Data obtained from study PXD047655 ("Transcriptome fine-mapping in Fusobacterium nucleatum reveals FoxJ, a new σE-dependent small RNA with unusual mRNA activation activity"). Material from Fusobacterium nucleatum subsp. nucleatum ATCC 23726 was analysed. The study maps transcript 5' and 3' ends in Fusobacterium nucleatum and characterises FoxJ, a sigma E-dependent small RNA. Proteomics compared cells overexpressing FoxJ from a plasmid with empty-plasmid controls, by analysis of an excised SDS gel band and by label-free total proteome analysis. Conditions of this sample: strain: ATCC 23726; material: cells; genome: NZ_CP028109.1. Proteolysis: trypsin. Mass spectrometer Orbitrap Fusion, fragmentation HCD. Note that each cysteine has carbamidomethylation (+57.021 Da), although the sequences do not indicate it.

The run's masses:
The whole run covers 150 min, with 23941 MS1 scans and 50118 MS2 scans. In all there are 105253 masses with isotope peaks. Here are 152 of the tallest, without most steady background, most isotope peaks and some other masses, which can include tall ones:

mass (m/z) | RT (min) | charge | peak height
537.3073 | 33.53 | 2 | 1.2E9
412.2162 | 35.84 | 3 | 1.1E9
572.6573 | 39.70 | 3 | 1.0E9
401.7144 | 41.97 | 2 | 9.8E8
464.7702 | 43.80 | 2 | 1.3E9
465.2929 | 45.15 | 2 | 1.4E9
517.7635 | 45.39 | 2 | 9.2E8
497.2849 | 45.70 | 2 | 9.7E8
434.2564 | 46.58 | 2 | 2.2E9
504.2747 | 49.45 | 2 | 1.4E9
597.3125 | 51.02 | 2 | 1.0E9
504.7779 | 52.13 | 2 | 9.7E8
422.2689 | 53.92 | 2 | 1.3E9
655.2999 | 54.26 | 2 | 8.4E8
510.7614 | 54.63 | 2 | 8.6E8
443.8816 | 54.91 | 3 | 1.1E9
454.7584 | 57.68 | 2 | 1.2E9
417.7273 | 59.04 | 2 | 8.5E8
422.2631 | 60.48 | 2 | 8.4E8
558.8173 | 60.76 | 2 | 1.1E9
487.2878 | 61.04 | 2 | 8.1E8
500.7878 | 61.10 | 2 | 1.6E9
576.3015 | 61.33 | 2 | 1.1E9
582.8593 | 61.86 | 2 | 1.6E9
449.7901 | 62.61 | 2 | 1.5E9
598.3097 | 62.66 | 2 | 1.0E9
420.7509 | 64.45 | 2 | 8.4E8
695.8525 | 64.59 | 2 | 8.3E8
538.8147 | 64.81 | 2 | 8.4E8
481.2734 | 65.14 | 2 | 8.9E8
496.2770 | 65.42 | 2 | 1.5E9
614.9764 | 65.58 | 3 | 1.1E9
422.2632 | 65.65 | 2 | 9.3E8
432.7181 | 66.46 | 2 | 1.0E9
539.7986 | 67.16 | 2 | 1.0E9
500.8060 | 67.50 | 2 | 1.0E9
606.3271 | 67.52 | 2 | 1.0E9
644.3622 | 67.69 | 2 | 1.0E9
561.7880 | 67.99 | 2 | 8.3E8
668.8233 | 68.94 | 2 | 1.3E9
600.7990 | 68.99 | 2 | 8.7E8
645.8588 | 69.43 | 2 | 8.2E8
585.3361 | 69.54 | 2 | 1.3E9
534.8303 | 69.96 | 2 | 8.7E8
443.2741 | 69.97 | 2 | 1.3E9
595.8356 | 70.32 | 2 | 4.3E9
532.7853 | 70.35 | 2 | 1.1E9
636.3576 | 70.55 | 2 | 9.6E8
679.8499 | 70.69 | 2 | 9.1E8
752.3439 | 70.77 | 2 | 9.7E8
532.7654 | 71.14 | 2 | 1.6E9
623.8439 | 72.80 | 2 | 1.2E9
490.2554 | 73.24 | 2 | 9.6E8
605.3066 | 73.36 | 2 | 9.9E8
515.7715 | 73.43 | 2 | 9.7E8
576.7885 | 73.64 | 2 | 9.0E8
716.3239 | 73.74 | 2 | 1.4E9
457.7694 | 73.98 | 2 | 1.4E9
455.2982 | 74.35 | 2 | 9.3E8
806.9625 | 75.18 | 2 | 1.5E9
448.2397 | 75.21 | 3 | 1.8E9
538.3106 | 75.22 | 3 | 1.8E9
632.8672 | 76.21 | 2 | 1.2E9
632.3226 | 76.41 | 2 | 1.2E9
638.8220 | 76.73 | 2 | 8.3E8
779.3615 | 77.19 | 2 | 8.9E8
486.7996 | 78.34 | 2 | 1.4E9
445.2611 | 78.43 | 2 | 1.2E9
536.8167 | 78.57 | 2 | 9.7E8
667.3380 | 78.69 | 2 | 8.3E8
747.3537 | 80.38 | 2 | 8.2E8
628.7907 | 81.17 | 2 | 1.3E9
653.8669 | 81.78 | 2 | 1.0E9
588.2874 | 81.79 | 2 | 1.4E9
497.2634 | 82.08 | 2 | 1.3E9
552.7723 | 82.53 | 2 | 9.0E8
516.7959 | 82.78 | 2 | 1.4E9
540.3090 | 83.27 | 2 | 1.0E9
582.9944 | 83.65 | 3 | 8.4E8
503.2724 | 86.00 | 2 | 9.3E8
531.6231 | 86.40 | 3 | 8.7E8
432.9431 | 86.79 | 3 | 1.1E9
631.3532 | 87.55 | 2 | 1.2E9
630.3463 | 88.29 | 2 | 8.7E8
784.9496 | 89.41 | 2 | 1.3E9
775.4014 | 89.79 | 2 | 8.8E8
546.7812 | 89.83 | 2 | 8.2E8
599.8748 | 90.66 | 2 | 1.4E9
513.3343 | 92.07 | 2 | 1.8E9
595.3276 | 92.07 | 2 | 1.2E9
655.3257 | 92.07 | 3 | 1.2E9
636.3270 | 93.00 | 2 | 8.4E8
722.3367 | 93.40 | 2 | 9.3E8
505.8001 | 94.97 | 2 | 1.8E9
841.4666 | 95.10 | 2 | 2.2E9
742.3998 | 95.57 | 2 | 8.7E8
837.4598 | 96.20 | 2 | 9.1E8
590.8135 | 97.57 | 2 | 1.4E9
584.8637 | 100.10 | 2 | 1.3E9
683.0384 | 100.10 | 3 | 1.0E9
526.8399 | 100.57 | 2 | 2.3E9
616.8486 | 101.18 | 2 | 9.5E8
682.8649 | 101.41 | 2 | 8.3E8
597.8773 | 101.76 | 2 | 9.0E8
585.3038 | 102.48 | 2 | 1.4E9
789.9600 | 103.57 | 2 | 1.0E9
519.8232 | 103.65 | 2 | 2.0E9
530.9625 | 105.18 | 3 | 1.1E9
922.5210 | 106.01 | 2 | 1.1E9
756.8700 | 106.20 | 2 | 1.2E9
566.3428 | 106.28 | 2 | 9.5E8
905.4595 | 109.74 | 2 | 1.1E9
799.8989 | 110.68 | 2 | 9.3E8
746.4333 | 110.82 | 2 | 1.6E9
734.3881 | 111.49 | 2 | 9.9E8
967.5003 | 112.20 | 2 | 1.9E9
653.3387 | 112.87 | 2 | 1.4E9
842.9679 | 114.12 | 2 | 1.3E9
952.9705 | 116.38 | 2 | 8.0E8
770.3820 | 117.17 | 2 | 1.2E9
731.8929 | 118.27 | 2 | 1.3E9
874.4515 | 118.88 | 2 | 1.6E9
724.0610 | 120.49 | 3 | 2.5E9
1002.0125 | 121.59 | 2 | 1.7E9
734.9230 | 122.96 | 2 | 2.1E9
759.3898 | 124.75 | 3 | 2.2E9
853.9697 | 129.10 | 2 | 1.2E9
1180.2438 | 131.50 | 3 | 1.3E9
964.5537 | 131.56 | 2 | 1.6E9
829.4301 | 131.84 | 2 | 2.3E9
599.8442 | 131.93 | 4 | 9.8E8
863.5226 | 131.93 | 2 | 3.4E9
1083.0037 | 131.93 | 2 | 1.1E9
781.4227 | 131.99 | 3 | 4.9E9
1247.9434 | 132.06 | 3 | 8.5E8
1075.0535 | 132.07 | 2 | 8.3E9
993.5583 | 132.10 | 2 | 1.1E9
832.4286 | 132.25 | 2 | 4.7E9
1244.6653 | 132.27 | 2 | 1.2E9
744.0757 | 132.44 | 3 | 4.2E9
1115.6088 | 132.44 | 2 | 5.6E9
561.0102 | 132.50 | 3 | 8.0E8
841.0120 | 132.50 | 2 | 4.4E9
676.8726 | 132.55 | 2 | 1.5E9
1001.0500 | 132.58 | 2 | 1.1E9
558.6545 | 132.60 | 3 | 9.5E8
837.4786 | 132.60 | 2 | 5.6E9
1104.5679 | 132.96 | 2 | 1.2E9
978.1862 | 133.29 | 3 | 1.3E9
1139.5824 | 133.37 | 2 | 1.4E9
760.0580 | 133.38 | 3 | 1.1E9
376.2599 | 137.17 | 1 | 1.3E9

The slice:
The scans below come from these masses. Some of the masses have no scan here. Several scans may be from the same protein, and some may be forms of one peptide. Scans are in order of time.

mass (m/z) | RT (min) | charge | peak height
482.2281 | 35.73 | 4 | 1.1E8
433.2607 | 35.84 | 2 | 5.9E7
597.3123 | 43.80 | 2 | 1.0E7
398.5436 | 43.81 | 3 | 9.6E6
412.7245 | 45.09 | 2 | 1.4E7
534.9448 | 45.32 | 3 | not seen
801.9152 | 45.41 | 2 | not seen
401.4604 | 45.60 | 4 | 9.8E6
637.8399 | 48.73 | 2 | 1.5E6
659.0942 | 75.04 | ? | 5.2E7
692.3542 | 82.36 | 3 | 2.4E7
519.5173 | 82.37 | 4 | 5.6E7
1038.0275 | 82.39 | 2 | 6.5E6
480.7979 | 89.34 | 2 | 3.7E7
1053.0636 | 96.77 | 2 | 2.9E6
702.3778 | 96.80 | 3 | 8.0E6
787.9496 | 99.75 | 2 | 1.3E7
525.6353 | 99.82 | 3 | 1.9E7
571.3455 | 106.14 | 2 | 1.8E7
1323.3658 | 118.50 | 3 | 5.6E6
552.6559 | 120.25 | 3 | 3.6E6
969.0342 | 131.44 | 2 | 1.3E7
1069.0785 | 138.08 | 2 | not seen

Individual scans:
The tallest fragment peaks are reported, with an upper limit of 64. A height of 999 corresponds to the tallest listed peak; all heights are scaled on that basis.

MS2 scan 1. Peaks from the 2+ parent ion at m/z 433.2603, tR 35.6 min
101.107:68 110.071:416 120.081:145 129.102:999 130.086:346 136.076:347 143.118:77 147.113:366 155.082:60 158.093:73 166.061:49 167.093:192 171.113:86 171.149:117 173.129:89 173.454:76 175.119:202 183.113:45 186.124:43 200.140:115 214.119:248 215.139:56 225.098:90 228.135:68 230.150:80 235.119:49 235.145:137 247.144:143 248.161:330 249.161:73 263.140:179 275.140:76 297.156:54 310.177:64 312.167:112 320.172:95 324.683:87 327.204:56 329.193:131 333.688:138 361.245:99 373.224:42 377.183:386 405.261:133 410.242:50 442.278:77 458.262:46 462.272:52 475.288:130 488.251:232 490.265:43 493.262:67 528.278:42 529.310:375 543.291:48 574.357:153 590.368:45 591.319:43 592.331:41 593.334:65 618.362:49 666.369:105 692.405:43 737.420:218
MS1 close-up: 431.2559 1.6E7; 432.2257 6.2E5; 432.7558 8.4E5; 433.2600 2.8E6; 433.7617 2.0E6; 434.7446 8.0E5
Proposed sequence: KYVNITK
Estimated probability: 99%
From: Corrinoid adenosyltransferase (HMPREF0397_0642, D5RBQ7)
Assigned peaks:
a1	101.107
y1-H2O	129.102
y1-NH3	130.086
Imm-Y	136.076
y1	147.113
y2-H2O	230.150
y2	248.161
b2-NH3	275.140
VNI internal	327.204
y3	361.245
b3-H2O	373.224
YVN internal	377.183
y4-NH3	458.262
y4	475.288
b4-NH3	488.251
YVNI internal	490.265
y5	574.357
a5	590.368
b5	618.362
y6	737.420

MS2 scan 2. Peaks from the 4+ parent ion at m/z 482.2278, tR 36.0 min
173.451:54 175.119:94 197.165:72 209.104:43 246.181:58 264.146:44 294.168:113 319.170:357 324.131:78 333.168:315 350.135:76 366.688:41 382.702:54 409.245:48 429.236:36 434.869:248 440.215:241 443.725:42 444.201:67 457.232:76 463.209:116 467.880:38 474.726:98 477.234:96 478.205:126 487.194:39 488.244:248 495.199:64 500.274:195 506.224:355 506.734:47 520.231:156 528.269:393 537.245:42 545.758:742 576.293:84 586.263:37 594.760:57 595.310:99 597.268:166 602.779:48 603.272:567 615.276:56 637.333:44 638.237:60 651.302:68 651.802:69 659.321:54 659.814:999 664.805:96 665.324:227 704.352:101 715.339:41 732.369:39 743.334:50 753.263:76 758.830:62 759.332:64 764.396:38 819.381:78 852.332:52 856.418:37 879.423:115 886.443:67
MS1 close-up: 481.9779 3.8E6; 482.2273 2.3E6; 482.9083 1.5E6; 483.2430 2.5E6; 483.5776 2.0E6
Proposed sequence: not identified

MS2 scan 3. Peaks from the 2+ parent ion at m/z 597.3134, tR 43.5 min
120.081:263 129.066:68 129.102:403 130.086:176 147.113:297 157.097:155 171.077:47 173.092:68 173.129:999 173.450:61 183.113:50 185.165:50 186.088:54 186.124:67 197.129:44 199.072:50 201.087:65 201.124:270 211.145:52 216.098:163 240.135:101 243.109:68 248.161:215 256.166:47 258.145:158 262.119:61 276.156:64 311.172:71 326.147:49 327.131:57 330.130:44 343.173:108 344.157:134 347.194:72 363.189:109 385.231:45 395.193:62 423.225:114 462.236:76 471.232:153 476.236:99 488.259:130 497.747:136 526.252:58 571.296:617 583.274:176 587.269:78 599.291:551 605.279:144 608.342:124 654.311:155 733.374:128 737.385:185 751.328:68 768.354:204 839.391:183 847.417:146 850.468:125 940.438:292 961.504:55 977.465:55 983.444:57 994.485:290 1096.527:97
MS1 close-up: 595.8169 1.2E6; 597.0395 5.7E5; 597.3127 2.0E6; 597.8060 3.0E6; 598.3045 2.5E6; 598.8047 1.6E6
Proposed sequence: TNQIEGKFEK
Estimated probability: 99%
From: Orotate phosphoribosyltransferase (pyrE, P58856)
Assigned peaks:
Imm-F	120.081
y1-H2O	129.102
y1-NH3	130.086
y1	147.113
b2-NH3	199.072
b2	216.098
y2-H2O	258.145
y2	276.156
b3-H2O	326.147
b3-NH3	327.131
b3	344.157
y3	423.225
EGKF internal	462.236
y5	608.342
y6	737.385
y7	850.468
y8-NH3	961.504
Apparently also in the isolation window: VGVTANAGYDTK (2+), giving b2 157.097, y2 248.161, b3 256.166, y3 363.189, y4 526.252, y5 583.274, y6 654.311, y7 768.354, y8 839.391, y9 940.438, y11 1096.527

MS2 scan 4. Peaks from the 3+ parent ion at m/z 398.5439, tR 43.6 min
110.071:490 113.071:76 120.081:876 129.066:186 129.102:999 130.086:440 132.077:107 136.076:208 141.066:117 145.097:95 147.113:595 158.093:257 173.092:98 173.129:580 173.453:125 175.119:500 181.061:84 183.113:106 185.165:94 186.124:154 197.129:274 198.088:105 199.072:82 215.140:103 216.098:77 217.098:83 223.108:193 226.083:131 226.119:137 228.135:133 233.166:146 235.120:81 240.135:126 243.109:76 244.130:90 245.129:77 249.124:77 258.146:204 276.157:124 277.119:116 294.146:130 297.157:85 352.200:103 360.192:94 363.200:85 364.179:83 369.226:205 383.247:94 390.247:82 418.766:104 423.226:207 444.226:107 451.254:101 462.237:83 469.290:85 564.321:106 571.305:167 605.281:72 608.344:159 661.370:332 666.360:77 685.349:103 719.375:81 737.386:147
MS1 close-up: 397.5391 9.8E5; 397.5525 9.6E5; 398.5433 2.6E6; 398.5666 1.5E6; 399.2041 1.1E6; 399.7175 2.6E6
The same neutral mass as scan 3, at another charge and at about the same time. Recurring here: that scan's b2, y1, y2, y3, y5 and y6.
Proposed sequence: TNQIEGKFEK
Estimated probability: 99%
From: Orotate phosphoribosyltransferase (pyrE, P58856)
Assigned peaks:
Imm-F	120.081
y1-H2O	129.102
y1-NH3	130.086
y1	147.113
b2-H2O	198.088
b2-NH3	199.072
b2	216.098
y2-H2O	258.146
y2	276.157
y6-H2O²⁺	360.192
y3	423.226
EGKF internal	462.237
y5	608.344
y6-H2O	719.375
y6	737.386

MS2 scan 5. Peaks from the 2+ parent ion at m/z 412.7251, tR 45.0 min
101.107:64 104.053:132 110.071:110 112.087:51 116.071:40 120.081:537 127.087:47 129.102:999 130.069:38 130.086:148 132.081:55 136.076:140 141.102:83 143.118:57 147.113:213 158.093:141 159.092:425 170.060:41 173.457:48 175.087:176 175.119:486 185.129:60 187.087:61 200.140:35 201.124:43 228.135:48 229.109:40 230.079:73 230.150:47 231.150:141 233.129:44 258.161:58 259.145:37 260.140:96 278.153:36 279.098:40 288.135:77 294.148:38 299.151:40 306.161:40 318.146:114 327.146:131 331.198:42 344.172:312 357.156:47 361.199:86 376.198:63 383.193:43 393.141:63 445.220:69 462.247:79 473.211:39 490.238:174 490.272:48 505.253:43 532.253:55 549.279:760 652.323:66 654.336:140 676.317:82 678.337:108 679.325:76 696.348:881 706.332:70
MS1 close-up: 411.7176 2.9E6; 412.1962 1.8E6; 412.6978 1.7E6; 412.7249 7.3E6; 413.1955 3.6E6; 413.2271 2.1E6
Proposed sequence: none found

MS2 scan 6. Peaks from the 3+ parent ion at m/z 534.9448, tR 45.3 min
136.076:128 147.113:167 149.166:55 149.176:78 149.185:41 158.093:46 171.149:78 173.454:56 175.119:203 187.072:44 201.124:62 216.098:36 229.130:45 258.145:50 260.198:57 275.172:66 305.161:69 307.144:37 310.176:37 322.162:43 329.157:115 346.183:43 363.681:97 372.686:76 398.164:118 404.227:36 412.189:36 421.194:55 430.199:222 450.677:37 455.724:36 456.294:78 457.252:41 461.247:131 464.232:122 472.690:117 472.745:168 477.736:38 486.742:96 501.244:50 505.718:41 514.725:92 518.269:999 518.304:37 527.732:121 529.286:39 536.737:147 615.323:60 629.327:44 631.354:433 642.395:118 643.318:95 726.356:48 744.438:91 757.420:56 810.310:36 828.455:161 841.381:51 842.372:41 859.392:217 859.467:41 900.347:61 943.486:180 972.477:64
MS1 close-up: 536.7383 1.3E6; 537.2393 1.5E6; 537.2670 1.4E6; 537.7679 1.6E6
Proposed sequence: RGDKGETDLLGGSAAR
Estimated probability: 99%
From: Corrinoid adenosyltransferase (HMPREF0397_0642, D5RBQ7)
Assigned peaks:
y1-NH3	158.093
y1	175.119
GE internal	187.072
GSA internal	216.098
b4²⁺	229.130
b6²⁺	322.162
b3	329.157
b7-H2O²⁺	363.681
b7²⁺	372.686
y4	404.227
b8-H2O²⁺	421.194
b8²⁺	430.199
b4	457.252
y5	461.247
b9-H2O²⁺	477.736
b9²⁺	486.742
y6-NH3	501.244
y6	518.269
a6	615.323
y13-NH3²⁺	629.327
y7	631.354
b6	643.318
b7-H2O	726.356
y8	744.438
b8-H2O	841.381
b8-NH3	842.372
b8	859.392
y9	859.467
y10-NH3	943.486
b9	972.477

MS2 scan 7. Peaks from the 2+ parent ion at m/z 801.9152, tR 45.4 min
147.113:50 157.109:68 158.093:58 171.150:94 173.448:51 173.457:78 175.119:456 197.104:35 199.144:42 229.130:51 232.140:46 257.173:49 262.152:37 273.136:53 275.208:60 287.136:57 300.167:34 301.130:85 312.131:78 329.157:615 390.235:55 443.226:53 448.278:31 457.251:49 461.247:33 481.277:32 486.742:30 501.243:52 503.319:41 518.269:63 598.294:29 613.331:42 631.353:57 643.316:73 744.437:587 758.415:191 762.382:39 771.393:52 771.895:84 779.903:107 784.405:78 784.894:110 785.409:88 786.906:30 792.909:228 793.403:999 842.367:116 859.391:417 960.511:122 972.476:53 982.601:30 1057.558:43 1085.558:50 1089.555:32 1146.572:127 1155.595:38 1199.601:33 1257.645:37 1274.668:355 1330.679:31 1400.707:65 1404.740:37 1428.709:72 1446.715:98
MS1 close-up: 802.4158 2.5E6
Same neutral mass as scan 6, at another charge and at about the same time. The peaks in common include scan 6's b8, b9, b9²⁺, y1, y5, y6, y7 and y8.
Proposed sequence: RGDKGETDLLGGSAAR
Estimated probability: 99%
From: Corrinoid adenosyltransferase (HMPREF0397_0642, D5RBQ7)
Assigned peaks:
y1-H2O	157.109
y1-NH3	158.093
y1	175.119
b2-NH3	197.104
y2-NH3	229.130
GSAA internal	287.136
y3-NH3	300.167
b3-NH3	312.131
b3	329.157
b4	457.251
y5	461.247
b9²⁺	486.742
y6-NH3	501.243
y6	518.269
y7	631.353
b6	643.316
y8	744.437
prec-H2O²⁺	792.909
prec-NH3²⁺	793.403
b8-NH3	842.367
b8	859.391
y10	960.511
b9	972.476
a10	1057.558
b10	1085.558
y11	1089.555
y12	1146.572
b12	1199.601
y13-NH3	1257.645
y13	1274.668
a15	1400.707
b15	1428.709
y15	1446.715

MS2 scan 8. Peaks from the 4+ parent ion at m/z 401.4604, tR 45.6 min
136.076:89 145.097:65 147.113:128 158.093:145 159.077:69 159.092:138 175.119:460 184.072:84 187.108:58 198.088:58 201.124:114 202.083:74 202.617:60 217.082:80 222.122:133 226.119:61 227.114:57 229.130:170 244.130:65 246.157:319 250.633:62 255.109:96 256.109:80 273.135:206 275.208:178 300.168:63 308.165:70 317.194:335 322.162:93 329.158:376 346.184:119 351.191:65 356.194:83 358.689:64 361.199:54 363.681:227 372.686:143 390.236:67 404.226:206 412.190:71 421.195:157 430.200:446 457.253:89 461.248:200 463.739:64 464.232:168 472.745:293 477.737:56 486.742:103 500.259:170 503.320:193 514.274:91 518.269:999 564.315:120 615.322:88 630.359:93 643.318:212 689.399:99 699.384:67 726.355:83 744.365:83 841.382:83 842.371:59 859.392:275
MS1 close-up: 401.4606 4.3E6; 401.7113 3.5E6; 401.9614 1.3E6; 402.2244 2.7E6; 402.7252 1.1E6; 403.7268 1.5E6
Same neutral mass as scan 6, in a different charge state and at about the same time. Shared peaks include that scan's b7²⁺, b8, b8²⁺, b9²⁺, y1, y4, y5 and y6.
Proposed sequence: RGDKGETDLLGGSAAR
Estimated probability: 99%
From: Corrinoid adenosyltransferase (HMPREF0397_0642, D5RBQ7)
Assigned peaks:
y1-NH3	158.093
SA internal	159.077
y1	175.119
GGS-H2O internal	184.072
GGS internal	202.083
y4²⁺	202.617
TD internal	217.082
y5-H2O²⁺	222.122
b4²⁺	229.130
DK internal	244.130
y2	246.157
y6-H2O²⁺	250.633
y3-NH3	300.168
y3	317.194
b6²⁺	322.162
b3	329.158
b7-H2O²⁺	363.681
b7²⁺	372.686
y4	404.226
b8-H2O²⁺	421.195
b8²⁺	430.200
b4	457.253
y5	461.248
b9-H2O²⁺	477.737
b9²⁺	486.742
y6-H2O	500.259
b5	514.274
y6	518.269
a6	615.322
b6	643.318
b7-H2O	726.355
b7	744.365
b8-H2O	841.382
b8-NH3	842.371
b8	859.392

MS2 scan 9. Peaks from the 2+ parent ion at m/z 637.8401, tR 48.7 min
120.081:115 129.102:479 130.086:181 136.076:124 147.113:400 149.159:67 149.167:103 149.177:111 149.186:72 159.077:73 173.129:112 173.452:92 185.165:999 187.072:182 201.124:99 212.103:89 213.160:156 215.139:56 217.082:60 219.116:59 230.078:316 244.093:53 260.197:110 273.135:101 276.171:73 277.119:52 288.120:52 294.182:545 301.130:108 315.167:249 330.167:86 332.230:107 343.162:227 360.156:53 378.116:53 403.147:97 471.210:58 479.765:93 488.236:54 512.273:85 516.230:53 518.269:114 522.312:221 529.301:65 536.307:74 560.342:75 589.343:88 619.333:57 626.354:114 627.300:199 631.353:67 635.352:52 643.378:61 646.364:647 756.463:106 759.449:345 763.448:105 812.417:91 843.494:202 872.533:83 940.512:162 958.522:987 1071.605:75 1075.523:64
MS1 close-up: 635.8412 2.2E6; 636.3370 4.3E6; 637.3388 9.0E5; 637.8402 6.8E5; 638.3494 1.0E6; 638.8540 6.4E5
Proposed sequence: GETDLLGGSAARK
Estimated probability: 99%
From: Corrinoid adenosyltransferase (HMPREF0397_0642, D5RBQ7)
Assigned peaks:
y1-H2O	129.102
y1-NH3	130.086
y1	147.113
a2	159.077
b2	187.072
b3	288.120
LGGS internal	315.167
TDL internal	330.167
b4	403.147
a5	488.236
b5	516.230
y6	589.343
y7	646.364
y8	759.449
y9	872.533

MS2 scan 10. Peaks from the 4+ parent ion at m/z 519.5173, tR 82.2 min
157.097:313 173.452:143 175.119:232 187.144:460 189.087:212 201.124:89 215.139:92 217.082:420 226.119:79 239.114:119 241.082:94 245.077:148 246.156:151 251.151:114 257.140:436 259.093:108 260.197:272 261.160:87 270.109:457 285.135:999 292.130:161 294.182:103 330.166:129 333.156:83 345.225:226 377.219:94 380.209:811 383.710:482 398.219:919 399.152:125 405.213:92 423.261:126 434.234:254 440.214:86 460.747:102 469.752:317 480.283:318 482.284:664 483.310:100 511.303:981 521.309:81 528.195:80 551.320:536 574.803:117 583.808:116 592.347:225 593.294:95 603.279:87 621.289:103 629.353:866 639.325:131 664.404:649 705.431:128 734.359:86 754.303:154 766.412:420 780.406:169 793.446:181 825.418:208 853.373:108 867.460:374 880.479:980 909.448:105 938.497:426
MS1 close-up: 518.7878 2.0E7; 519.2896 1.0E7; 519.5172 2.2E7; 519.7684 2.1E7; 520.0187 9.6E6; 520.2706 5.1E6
Proposed sequence: HFILPGDEEVATHFHVAR
Estimated probability: 99%
From: Corrinoid adenosyltransferase (HMPREF0397_0642, D5RBQ7)
Assigned peaks:
y1	175.119
DE-CO internal	217.082
TH internal	239.114
EE-H2O internal	241.082
DE internal	245.077
y2	246.156
a2	257.140
EE internal	259.093
FI internal	261.160
PGD internal	270.109
b2	285.135
y3	345.225
b3-H2O	380.209
y6²⁺	383.710
b3	398.219
PGDE internal	399.152
y7²⁺	434.234
y8-H2O²⁺	460.747
y8²⁺	469.752
y4	482.284
a4	483.310
b4	511.303
PGDEE internal	528.195
y10-H2O²⁺	574.803
y10²⁺	583.808
y5	629.353
y11-H2O²⁺	639.325
y13²⁺	734.359
y6	766.412
b7	780.406
y7	867.460
b8	909.448
y8	938.497

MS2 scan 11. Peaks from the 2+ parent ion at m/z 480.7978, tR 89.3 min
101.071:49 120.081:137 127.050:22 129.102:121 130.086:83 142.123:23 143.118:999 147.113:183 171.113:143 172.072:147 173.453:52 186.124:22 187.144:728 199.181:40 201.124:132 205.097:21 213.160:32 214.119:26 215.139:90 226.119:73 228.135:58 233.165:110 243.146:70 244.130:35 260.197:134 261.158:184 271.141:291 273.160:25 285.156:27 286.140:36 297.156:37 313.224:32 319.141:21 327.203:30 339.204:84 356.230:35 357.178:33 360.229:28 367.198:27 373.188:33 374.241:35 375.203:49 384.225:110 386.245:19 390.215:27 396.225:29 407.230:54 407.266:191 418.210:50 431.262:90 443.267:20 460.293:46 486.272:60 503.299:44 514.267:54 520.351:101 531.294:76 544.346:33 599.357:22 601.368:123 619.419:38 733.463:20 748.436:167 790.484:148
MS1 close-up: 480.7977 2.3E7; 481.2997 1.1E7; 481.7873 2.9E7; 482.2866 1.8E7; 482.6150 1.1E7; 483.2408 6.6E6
Proposed sequence: GIGNVIFIK
Estimated probability: 99%
From: Uncharacterized protein (PSR69_01620, A0AAX3ME85)
Assigned peaks:
Imm-F	120.081
y1-H2O	129.102
y1-NH3	130.086
a2	143.118
y1	147.113
b2	171.113
b3	228.135
y2	260.197
GNV internal	271.141
IGN internal	285.156
NVI internal	327.203
VIF internal	360.229
IGNV internal	384.225
y3	407.266
y4	520.351
y5	619.419
y6	733.463
y7	790.484

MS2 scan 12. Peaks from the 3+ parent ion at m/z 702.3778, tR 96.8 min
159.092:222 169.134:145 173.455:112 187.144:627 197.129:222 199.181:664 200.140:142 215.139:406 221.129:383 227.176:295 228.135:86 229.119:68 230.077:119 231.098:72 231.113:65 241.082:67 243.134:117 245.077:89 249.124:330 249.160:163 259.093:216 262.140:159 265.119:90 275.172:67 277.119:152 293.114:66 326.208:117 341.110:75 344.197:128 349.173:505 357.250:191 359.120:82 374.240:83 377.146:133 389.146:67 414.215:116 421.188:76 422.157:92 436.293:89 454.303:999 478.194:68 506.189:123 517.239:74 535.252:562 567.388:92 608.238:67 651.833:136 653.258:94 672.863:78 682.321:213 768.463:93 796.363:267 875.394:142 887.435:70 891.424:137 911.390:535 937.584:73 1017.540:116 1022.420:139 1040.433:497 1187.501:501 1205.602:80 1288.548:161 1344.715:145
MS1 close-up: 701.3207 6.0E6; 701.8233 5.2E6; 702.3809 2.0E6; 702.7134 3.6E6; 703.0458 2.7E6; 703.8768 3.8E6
Proposed sequence: LLEEYIDEYNQKLPPLK
Estimated probability: 90%
From: Corrinoid adenosyltransferase (HMPREF0397_0642, D5RBQ7)
Assigned peaks:
a2	199.181
b2	227.176
y3	357.250
EEY internal	422.157
y4-H2O	436.293
y4	454.303
y5	567.388
y11²⁺	672.863
y8	937.584
y11	1344.715
Apparently also in the isolation window: LTFEDNFWSDK (2+), giving b2 215.139, y2 262.140, y3 349.173, y4 535.252, y5 682.321, y6 796.363, y7 911.390, y8 1040.433, y9 1187.501, y10 1288.548

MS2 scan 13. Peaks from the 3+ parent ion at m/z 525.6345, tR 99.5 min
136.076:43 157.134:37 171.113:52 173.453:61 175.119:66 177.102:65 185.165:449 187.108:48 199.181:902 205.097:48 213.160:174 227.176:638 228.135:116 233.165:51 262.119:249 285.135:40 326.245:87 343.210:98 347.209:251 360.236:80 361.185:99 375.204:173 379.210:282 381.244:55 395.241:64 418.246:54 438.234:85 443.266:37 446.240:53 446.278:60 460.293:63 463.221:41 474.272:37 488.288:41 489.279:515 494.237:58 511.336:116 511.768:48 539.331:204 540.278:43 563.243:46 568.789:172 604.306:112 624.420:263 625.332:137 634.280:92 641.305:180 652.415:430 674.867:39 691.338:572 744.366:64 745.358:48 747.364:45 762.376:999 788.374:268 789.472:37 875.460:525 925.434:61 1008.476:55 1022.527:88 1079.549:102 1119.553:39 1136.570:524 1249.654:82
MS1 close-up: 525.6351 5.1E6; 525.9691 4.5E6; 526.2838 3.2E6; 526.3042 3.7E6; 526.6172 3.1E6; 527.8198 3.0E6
Proposed sequence: LLVLGGFLASDERGK
Estimated probability: 99%
From: Corrinoid adenosyltransferase (HMPREF0397_0642, D5RBQ7)
Assigned peaks:
LG internal	171.113
GF-CO internal	177.102
LV-CO internal	185.165
y2-NH3	187.108
a2	199.181
GF internal	205.097
LV internal	213.160
b2	227.176
LGG internal	228.135
GGF internal	262.119
b3	326.245
y3-NH3	343.210
y3	360.236
LGGF internal	375.204
y8²⁺	438.234
y4	489.279
y9²⁺	511.768
y10²⁺	540.278
y11²⁺	568.789
y5	604.306
y12²⁺	625.332
y13²⁺	674.867
y6	691.338
y7-H2O	744.366
y7	762.376
y8	875.460
y9	1022.527
y10	1079.549
y11-NH3	1119.553
y11	1136.570
y12	1249.654

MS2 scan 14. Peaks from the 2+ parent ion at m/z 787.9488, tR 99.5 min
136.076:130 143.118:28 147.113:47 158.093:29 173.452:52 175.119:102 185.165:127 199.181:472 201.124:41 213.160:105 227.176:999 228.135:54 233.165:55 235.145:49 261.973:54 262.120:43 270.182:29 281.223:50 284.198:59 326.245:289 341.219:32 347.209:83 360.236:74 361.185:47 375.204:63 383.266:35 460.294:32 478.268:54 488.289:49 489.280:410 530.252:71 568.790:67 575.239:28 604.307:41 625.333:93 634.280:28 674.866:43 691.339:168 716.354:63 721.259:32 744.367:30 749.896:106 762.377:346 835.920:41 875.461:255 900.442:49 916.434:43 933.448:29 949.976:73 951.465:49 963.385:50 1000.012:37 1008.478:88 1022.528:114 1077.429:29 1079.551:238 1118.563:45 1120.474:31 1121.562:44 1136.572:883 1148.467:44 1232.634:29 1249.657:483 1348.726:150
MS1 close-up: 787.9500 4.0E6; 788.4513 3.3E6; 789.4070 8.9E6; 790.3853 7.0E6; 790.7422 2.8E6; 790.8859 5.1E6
The same neutral mass as scan 13, at another charge and at about the same time. Shared peaks include that scan's y8, y9, y10, y11, y11²⁺, y12, y12²⁺ and y13²⁺.
Proposed sequence: LLVLGGFLASDERGK
Estimated probability: 99%
From: Corrinoid adenosyltransferase (HMPREF0397_0642, D5RBQ7)
Assigned peaks:
y1	147.113
LV-CO internal	185.165
a2	199.181
LV internal	213.160
b2	227.176
LGG internal	228.135
GGF internal	262.120
VLG internal	270.182
b3	326.245
y3	360.236
LGGF internal	375.204
LVLG internal	383.266
y4	489.280
y11²⁺	568.790
y5	604.307
y12²⁺	625.333
y13²⁺	674.866
y6	691.339
y7-H2O	744.367
y7	762.377
y8	875.461
y9	1022.528
y10	1079.551
y11-H2O	1118.563
y11	1136.572
y12-NH3	1232.634
y12	1249.657
y13	1348.726

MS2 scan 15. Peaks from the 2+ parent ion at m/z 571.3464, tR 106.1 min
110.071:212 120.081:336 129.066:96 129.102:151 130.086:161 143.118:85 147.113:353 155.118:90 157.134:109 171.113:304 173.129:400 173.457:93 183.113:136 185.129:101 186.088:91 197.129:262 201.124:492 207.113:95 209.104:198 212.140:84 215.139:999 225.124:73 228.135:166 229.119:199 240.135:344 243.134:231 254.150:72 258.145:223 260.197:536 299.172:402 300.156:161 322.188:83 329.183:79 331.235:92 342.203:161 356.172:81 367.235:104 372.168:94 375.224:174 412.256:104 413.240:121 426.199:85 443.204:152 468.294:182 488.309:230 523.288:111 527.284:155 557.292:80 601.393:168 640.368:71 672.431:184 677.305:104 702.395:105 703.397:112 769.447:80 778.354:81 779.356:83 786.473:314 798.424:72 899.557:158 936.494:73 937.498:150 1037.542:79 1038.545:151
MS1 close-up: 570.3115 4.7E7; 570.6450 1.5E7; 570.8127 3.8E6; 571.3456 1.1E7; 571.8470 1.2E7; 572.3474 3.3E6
Proposed sequence: EIINALLDIK
Estimated probability: 99%
From: Orotate phosphoribosyltransferase (pyrE, P58856)
Assigned peaks:
y1-H2O	129.102
y1-NH3	130.086
y1	147.113
a2	215.139
b2-H2O	225.124
b2	243.134
y2	260.197
INA internal	299.172
LLD internal	342.203
y3	375.224
IINA internal	412.256
ALLD internal	413.240
y4	488.309
b5-H2O	523.288
y5	601.393
y6	672.431
y7-NH3	769.447
y7	786.473
y8	899.557

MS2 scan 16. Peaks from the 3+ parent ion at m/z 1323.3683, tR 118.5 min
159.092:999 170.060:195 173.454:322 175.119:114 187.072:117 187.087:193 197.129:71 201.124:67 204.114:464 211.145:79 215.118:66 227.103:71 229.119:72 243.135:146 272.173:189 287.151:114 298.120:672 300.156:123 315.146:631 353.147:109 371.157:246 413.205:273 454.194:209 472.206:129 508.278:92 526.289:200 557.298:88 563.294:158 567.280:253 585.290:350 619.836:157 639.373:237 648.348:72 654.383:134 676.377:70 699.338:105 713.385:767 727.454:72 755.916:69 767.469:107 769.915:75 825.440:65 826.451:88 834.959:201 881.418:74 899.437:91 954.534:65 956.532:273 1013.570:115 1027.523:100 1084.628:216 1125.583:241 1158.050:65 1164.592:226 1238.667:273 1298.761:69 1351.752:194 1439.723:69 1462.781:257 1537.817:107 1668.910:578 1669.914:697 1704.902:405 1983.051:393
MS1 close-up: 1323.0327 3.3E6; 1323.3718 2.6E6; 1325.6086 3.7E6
Proposed sequence: no confident match

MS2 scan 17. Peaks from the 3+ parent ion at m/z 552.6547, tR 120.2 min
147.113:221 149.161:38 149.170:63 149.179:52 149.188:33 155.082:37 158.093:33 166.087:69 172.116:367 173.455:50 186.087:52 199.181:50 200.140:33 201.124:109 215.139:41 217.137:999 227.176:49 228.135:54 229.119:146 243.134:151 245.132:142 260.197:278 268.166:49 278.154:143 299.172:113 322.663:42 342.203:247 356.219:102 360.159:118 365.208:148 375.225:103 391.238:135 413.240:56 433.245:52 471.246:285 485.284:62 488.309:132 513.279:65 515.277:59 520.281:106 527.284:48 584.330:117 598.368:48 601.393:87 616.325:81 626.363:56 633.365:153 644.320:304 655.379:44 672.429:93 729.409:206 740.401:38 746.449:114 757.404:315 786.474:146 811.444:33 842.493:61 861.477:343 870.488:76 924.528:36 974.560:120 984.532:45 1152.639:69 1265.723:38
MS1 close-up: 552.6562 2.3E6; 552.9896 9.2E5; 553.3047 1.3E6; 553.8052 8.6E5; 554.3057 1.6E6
Against scan 15, the neutral mass is about 514.26 Da heavier. Recurring here: that scan's y1, y2, y3, y4, y5, y6 and y7. Shifted by that mass: scan 15's b2 to 757.404 (b6 here).
Proposed sequence: MLNREIINALLDIK
Estimated probability: 99%
From: Orotate phosphoribosyltransferase (pyrE, P58856)
Assigned peaks:
y1	147.113
a2	217.137
b2	245.132
y2	260.197
INA internal	299.172
b5²⁺	322.663
LLD internal	342.203
EII internal	356.219
y3	375.225
ALLD internal	413.240
y4	488.309
LNRE internal	513.279
b4	515.277
y5	601.393
a5	616.325
b5	644.320
y6	672.429
a6	729.409
b6	757.404
y7	786.474
a7	842.493
b7	870.488
b8	984.532

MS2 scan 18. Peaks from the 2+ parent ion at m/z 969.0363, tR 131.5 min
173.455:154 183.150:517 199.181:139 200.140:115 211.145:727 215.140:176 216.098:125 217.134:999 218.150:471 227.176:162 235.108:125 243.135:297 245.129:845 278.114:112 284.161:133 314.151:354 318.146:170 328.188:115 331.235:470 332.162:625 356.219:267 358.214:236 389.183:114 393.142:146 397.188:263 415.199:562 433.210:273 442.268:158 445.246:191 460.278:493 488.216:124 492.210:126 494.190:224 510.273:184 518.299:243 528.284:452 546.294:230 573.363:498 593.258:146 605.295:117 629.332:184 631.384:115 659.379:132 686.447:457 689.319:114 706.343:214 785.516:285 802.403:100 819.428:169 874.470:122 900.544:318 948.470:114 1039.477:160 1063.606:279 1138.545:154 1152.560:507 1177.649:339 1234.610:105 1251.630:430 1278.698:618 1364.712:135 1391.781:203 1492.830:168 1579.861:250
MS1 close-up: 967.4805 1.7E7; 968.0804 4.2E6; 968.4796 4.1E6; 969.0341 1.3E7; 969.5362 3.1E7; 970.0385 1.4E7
Proposed sequence: IPFSTLTNYDVLLELAK
Estimated probability: 95%
From: Orotate phosphoribosyltransferase (pyrE, P58856)
Assigned peaks:
a2	183.150
LL-CO internal	199.181
y2-H2O	200.140
b2	211.145
TL internal	215.140
TN internal	216.098
PF-CO internal	217.134
y2	218.150
LL internal	227.176
FS internal	235.108
LE internal	243.135
PF internal	245.129
NY internal	278.114
PFS-H2O internal	314.151
DVL internal	328.188
y3	331.235
PFS internal	332.162
LLE internal	356.219
b3	358.214
NYD internal	393.142
PFST internal	433.210
y4-H2O	442.268
b4	445.246
y4	460.278
NYDV internal	492.210
TNYD internal	494.190
a5	518.299
b5-H2O	528.284
b5	546.294
y5	573.363
a6	631.384
b6	659.379
y6	686.447
y7	785.516
b8	874.470
y8	900.544
y9	1063.606
b10	1152.560
y10	1177.649
b11-NH3	1234.610
b11	1251.630
y11	1278.698
b12	1364.712
y12	1391.781
y13	1492.830
y14	1579.861

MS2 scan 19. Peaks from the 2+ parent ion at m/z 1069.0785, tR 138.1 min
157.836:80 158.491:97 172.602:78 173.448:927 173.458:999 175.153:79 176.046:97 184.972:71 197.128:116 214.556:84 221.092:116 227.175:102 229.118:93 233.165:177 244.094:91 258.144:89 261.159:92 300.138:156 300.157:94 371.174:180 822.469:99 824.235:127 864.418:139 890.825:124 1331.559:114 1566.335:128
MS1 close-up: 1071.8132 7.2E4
Proposed sequence: none found

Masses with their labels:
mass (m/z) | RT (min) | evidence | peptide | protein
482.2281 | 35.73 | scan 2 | unlabelled | -
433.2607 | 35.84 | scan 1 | KYVNITK | Corrinoid adenosyltransferase (D5RBQ7)
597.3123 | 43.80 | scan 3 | TNQIEGKFEK | pyrE
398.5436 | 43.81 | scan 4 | TNQIEGKFEK | pyrE
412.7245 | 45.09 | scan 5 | unlabelled | -
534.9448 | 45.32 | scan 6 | RGDKGETDLLGGSAAR | Corrinoid adenosyltransferase (D5RBQ7)
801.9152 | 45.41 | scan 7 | RGDKGETDLLGGSAAR | Corrinoid adenosyltransferase (D5RBQ7)
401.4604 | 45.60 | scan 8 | RGDKGETDLLGGSAAR | Corrinoid adenosyltransferase (D5RBQ7)
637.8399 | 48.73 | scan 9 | GETDLLGGSAARK | Corrinoid adenosyltransferase (D5RBQ7)
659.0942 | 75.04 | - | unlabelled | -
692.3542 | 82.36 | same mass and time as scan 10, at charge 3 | HFILPGDEEVATHFHVAR | Corrinoid adenosyltransferase (D5RBQ7)
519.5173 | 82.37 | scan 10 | HFILPGDEEVATHFHVAR | Corrinoid adenosyltransferase (D5RBQ7)
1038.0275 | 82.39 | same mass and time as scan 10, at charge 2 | HFILPGDEEVATHFHVAR | Corrinoid adenosyltransferase (D5RBQ7)
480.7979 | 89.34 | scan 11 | GIGNVIFIK | Uncharacterized protein (A0AAX3ME85)
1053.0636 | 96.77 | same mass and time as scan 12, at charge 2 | LLEEYIDEYNQKLPPLK | Corrinoid adenosyltransferase (D5RBQ7)
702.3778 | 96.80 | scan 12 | LLEEYIDEYNQKLPPLK | Corrinoid adenosyltransferase (D5RBQ7)
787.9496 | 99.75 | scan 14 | LLVLGGFLASDERGK | Corrinoid adenosyltransferase (D5RBQ7)
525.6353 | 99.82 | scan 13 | LLVLGGFLASDERGK | Corrinoid adenosyltransferase (D5RBQ7)
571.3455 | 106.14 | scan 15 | EIINALLDIK | pyrE
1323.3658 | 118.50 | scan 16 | unlabelled | -
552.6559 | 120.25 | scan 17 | MLNREIINALLDIK | pyrE
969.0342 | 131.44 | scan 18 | IPFSTLTNYDVLLELAK | pyrE
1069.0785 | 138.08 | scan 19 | unlabelled | -

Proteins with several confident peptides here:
- Scans 1, 6, 7, 8, 9, 10, 12, 13 and 14: 6 peptides of Corrinoid adenosyltransferase (HMPREF0397_0642, D5RBQ7). These scans cover residues 5-11, 16-32, 73-87 and 101-135 of its 192 residues.
- Scans 3, 4, 15, 17 and 18: 4 peptides of Orotate phosphoribosyltransferase (pyrE, P58856). These scans cover residues 7-20, 112-121 and 175-191 of its 211 residues.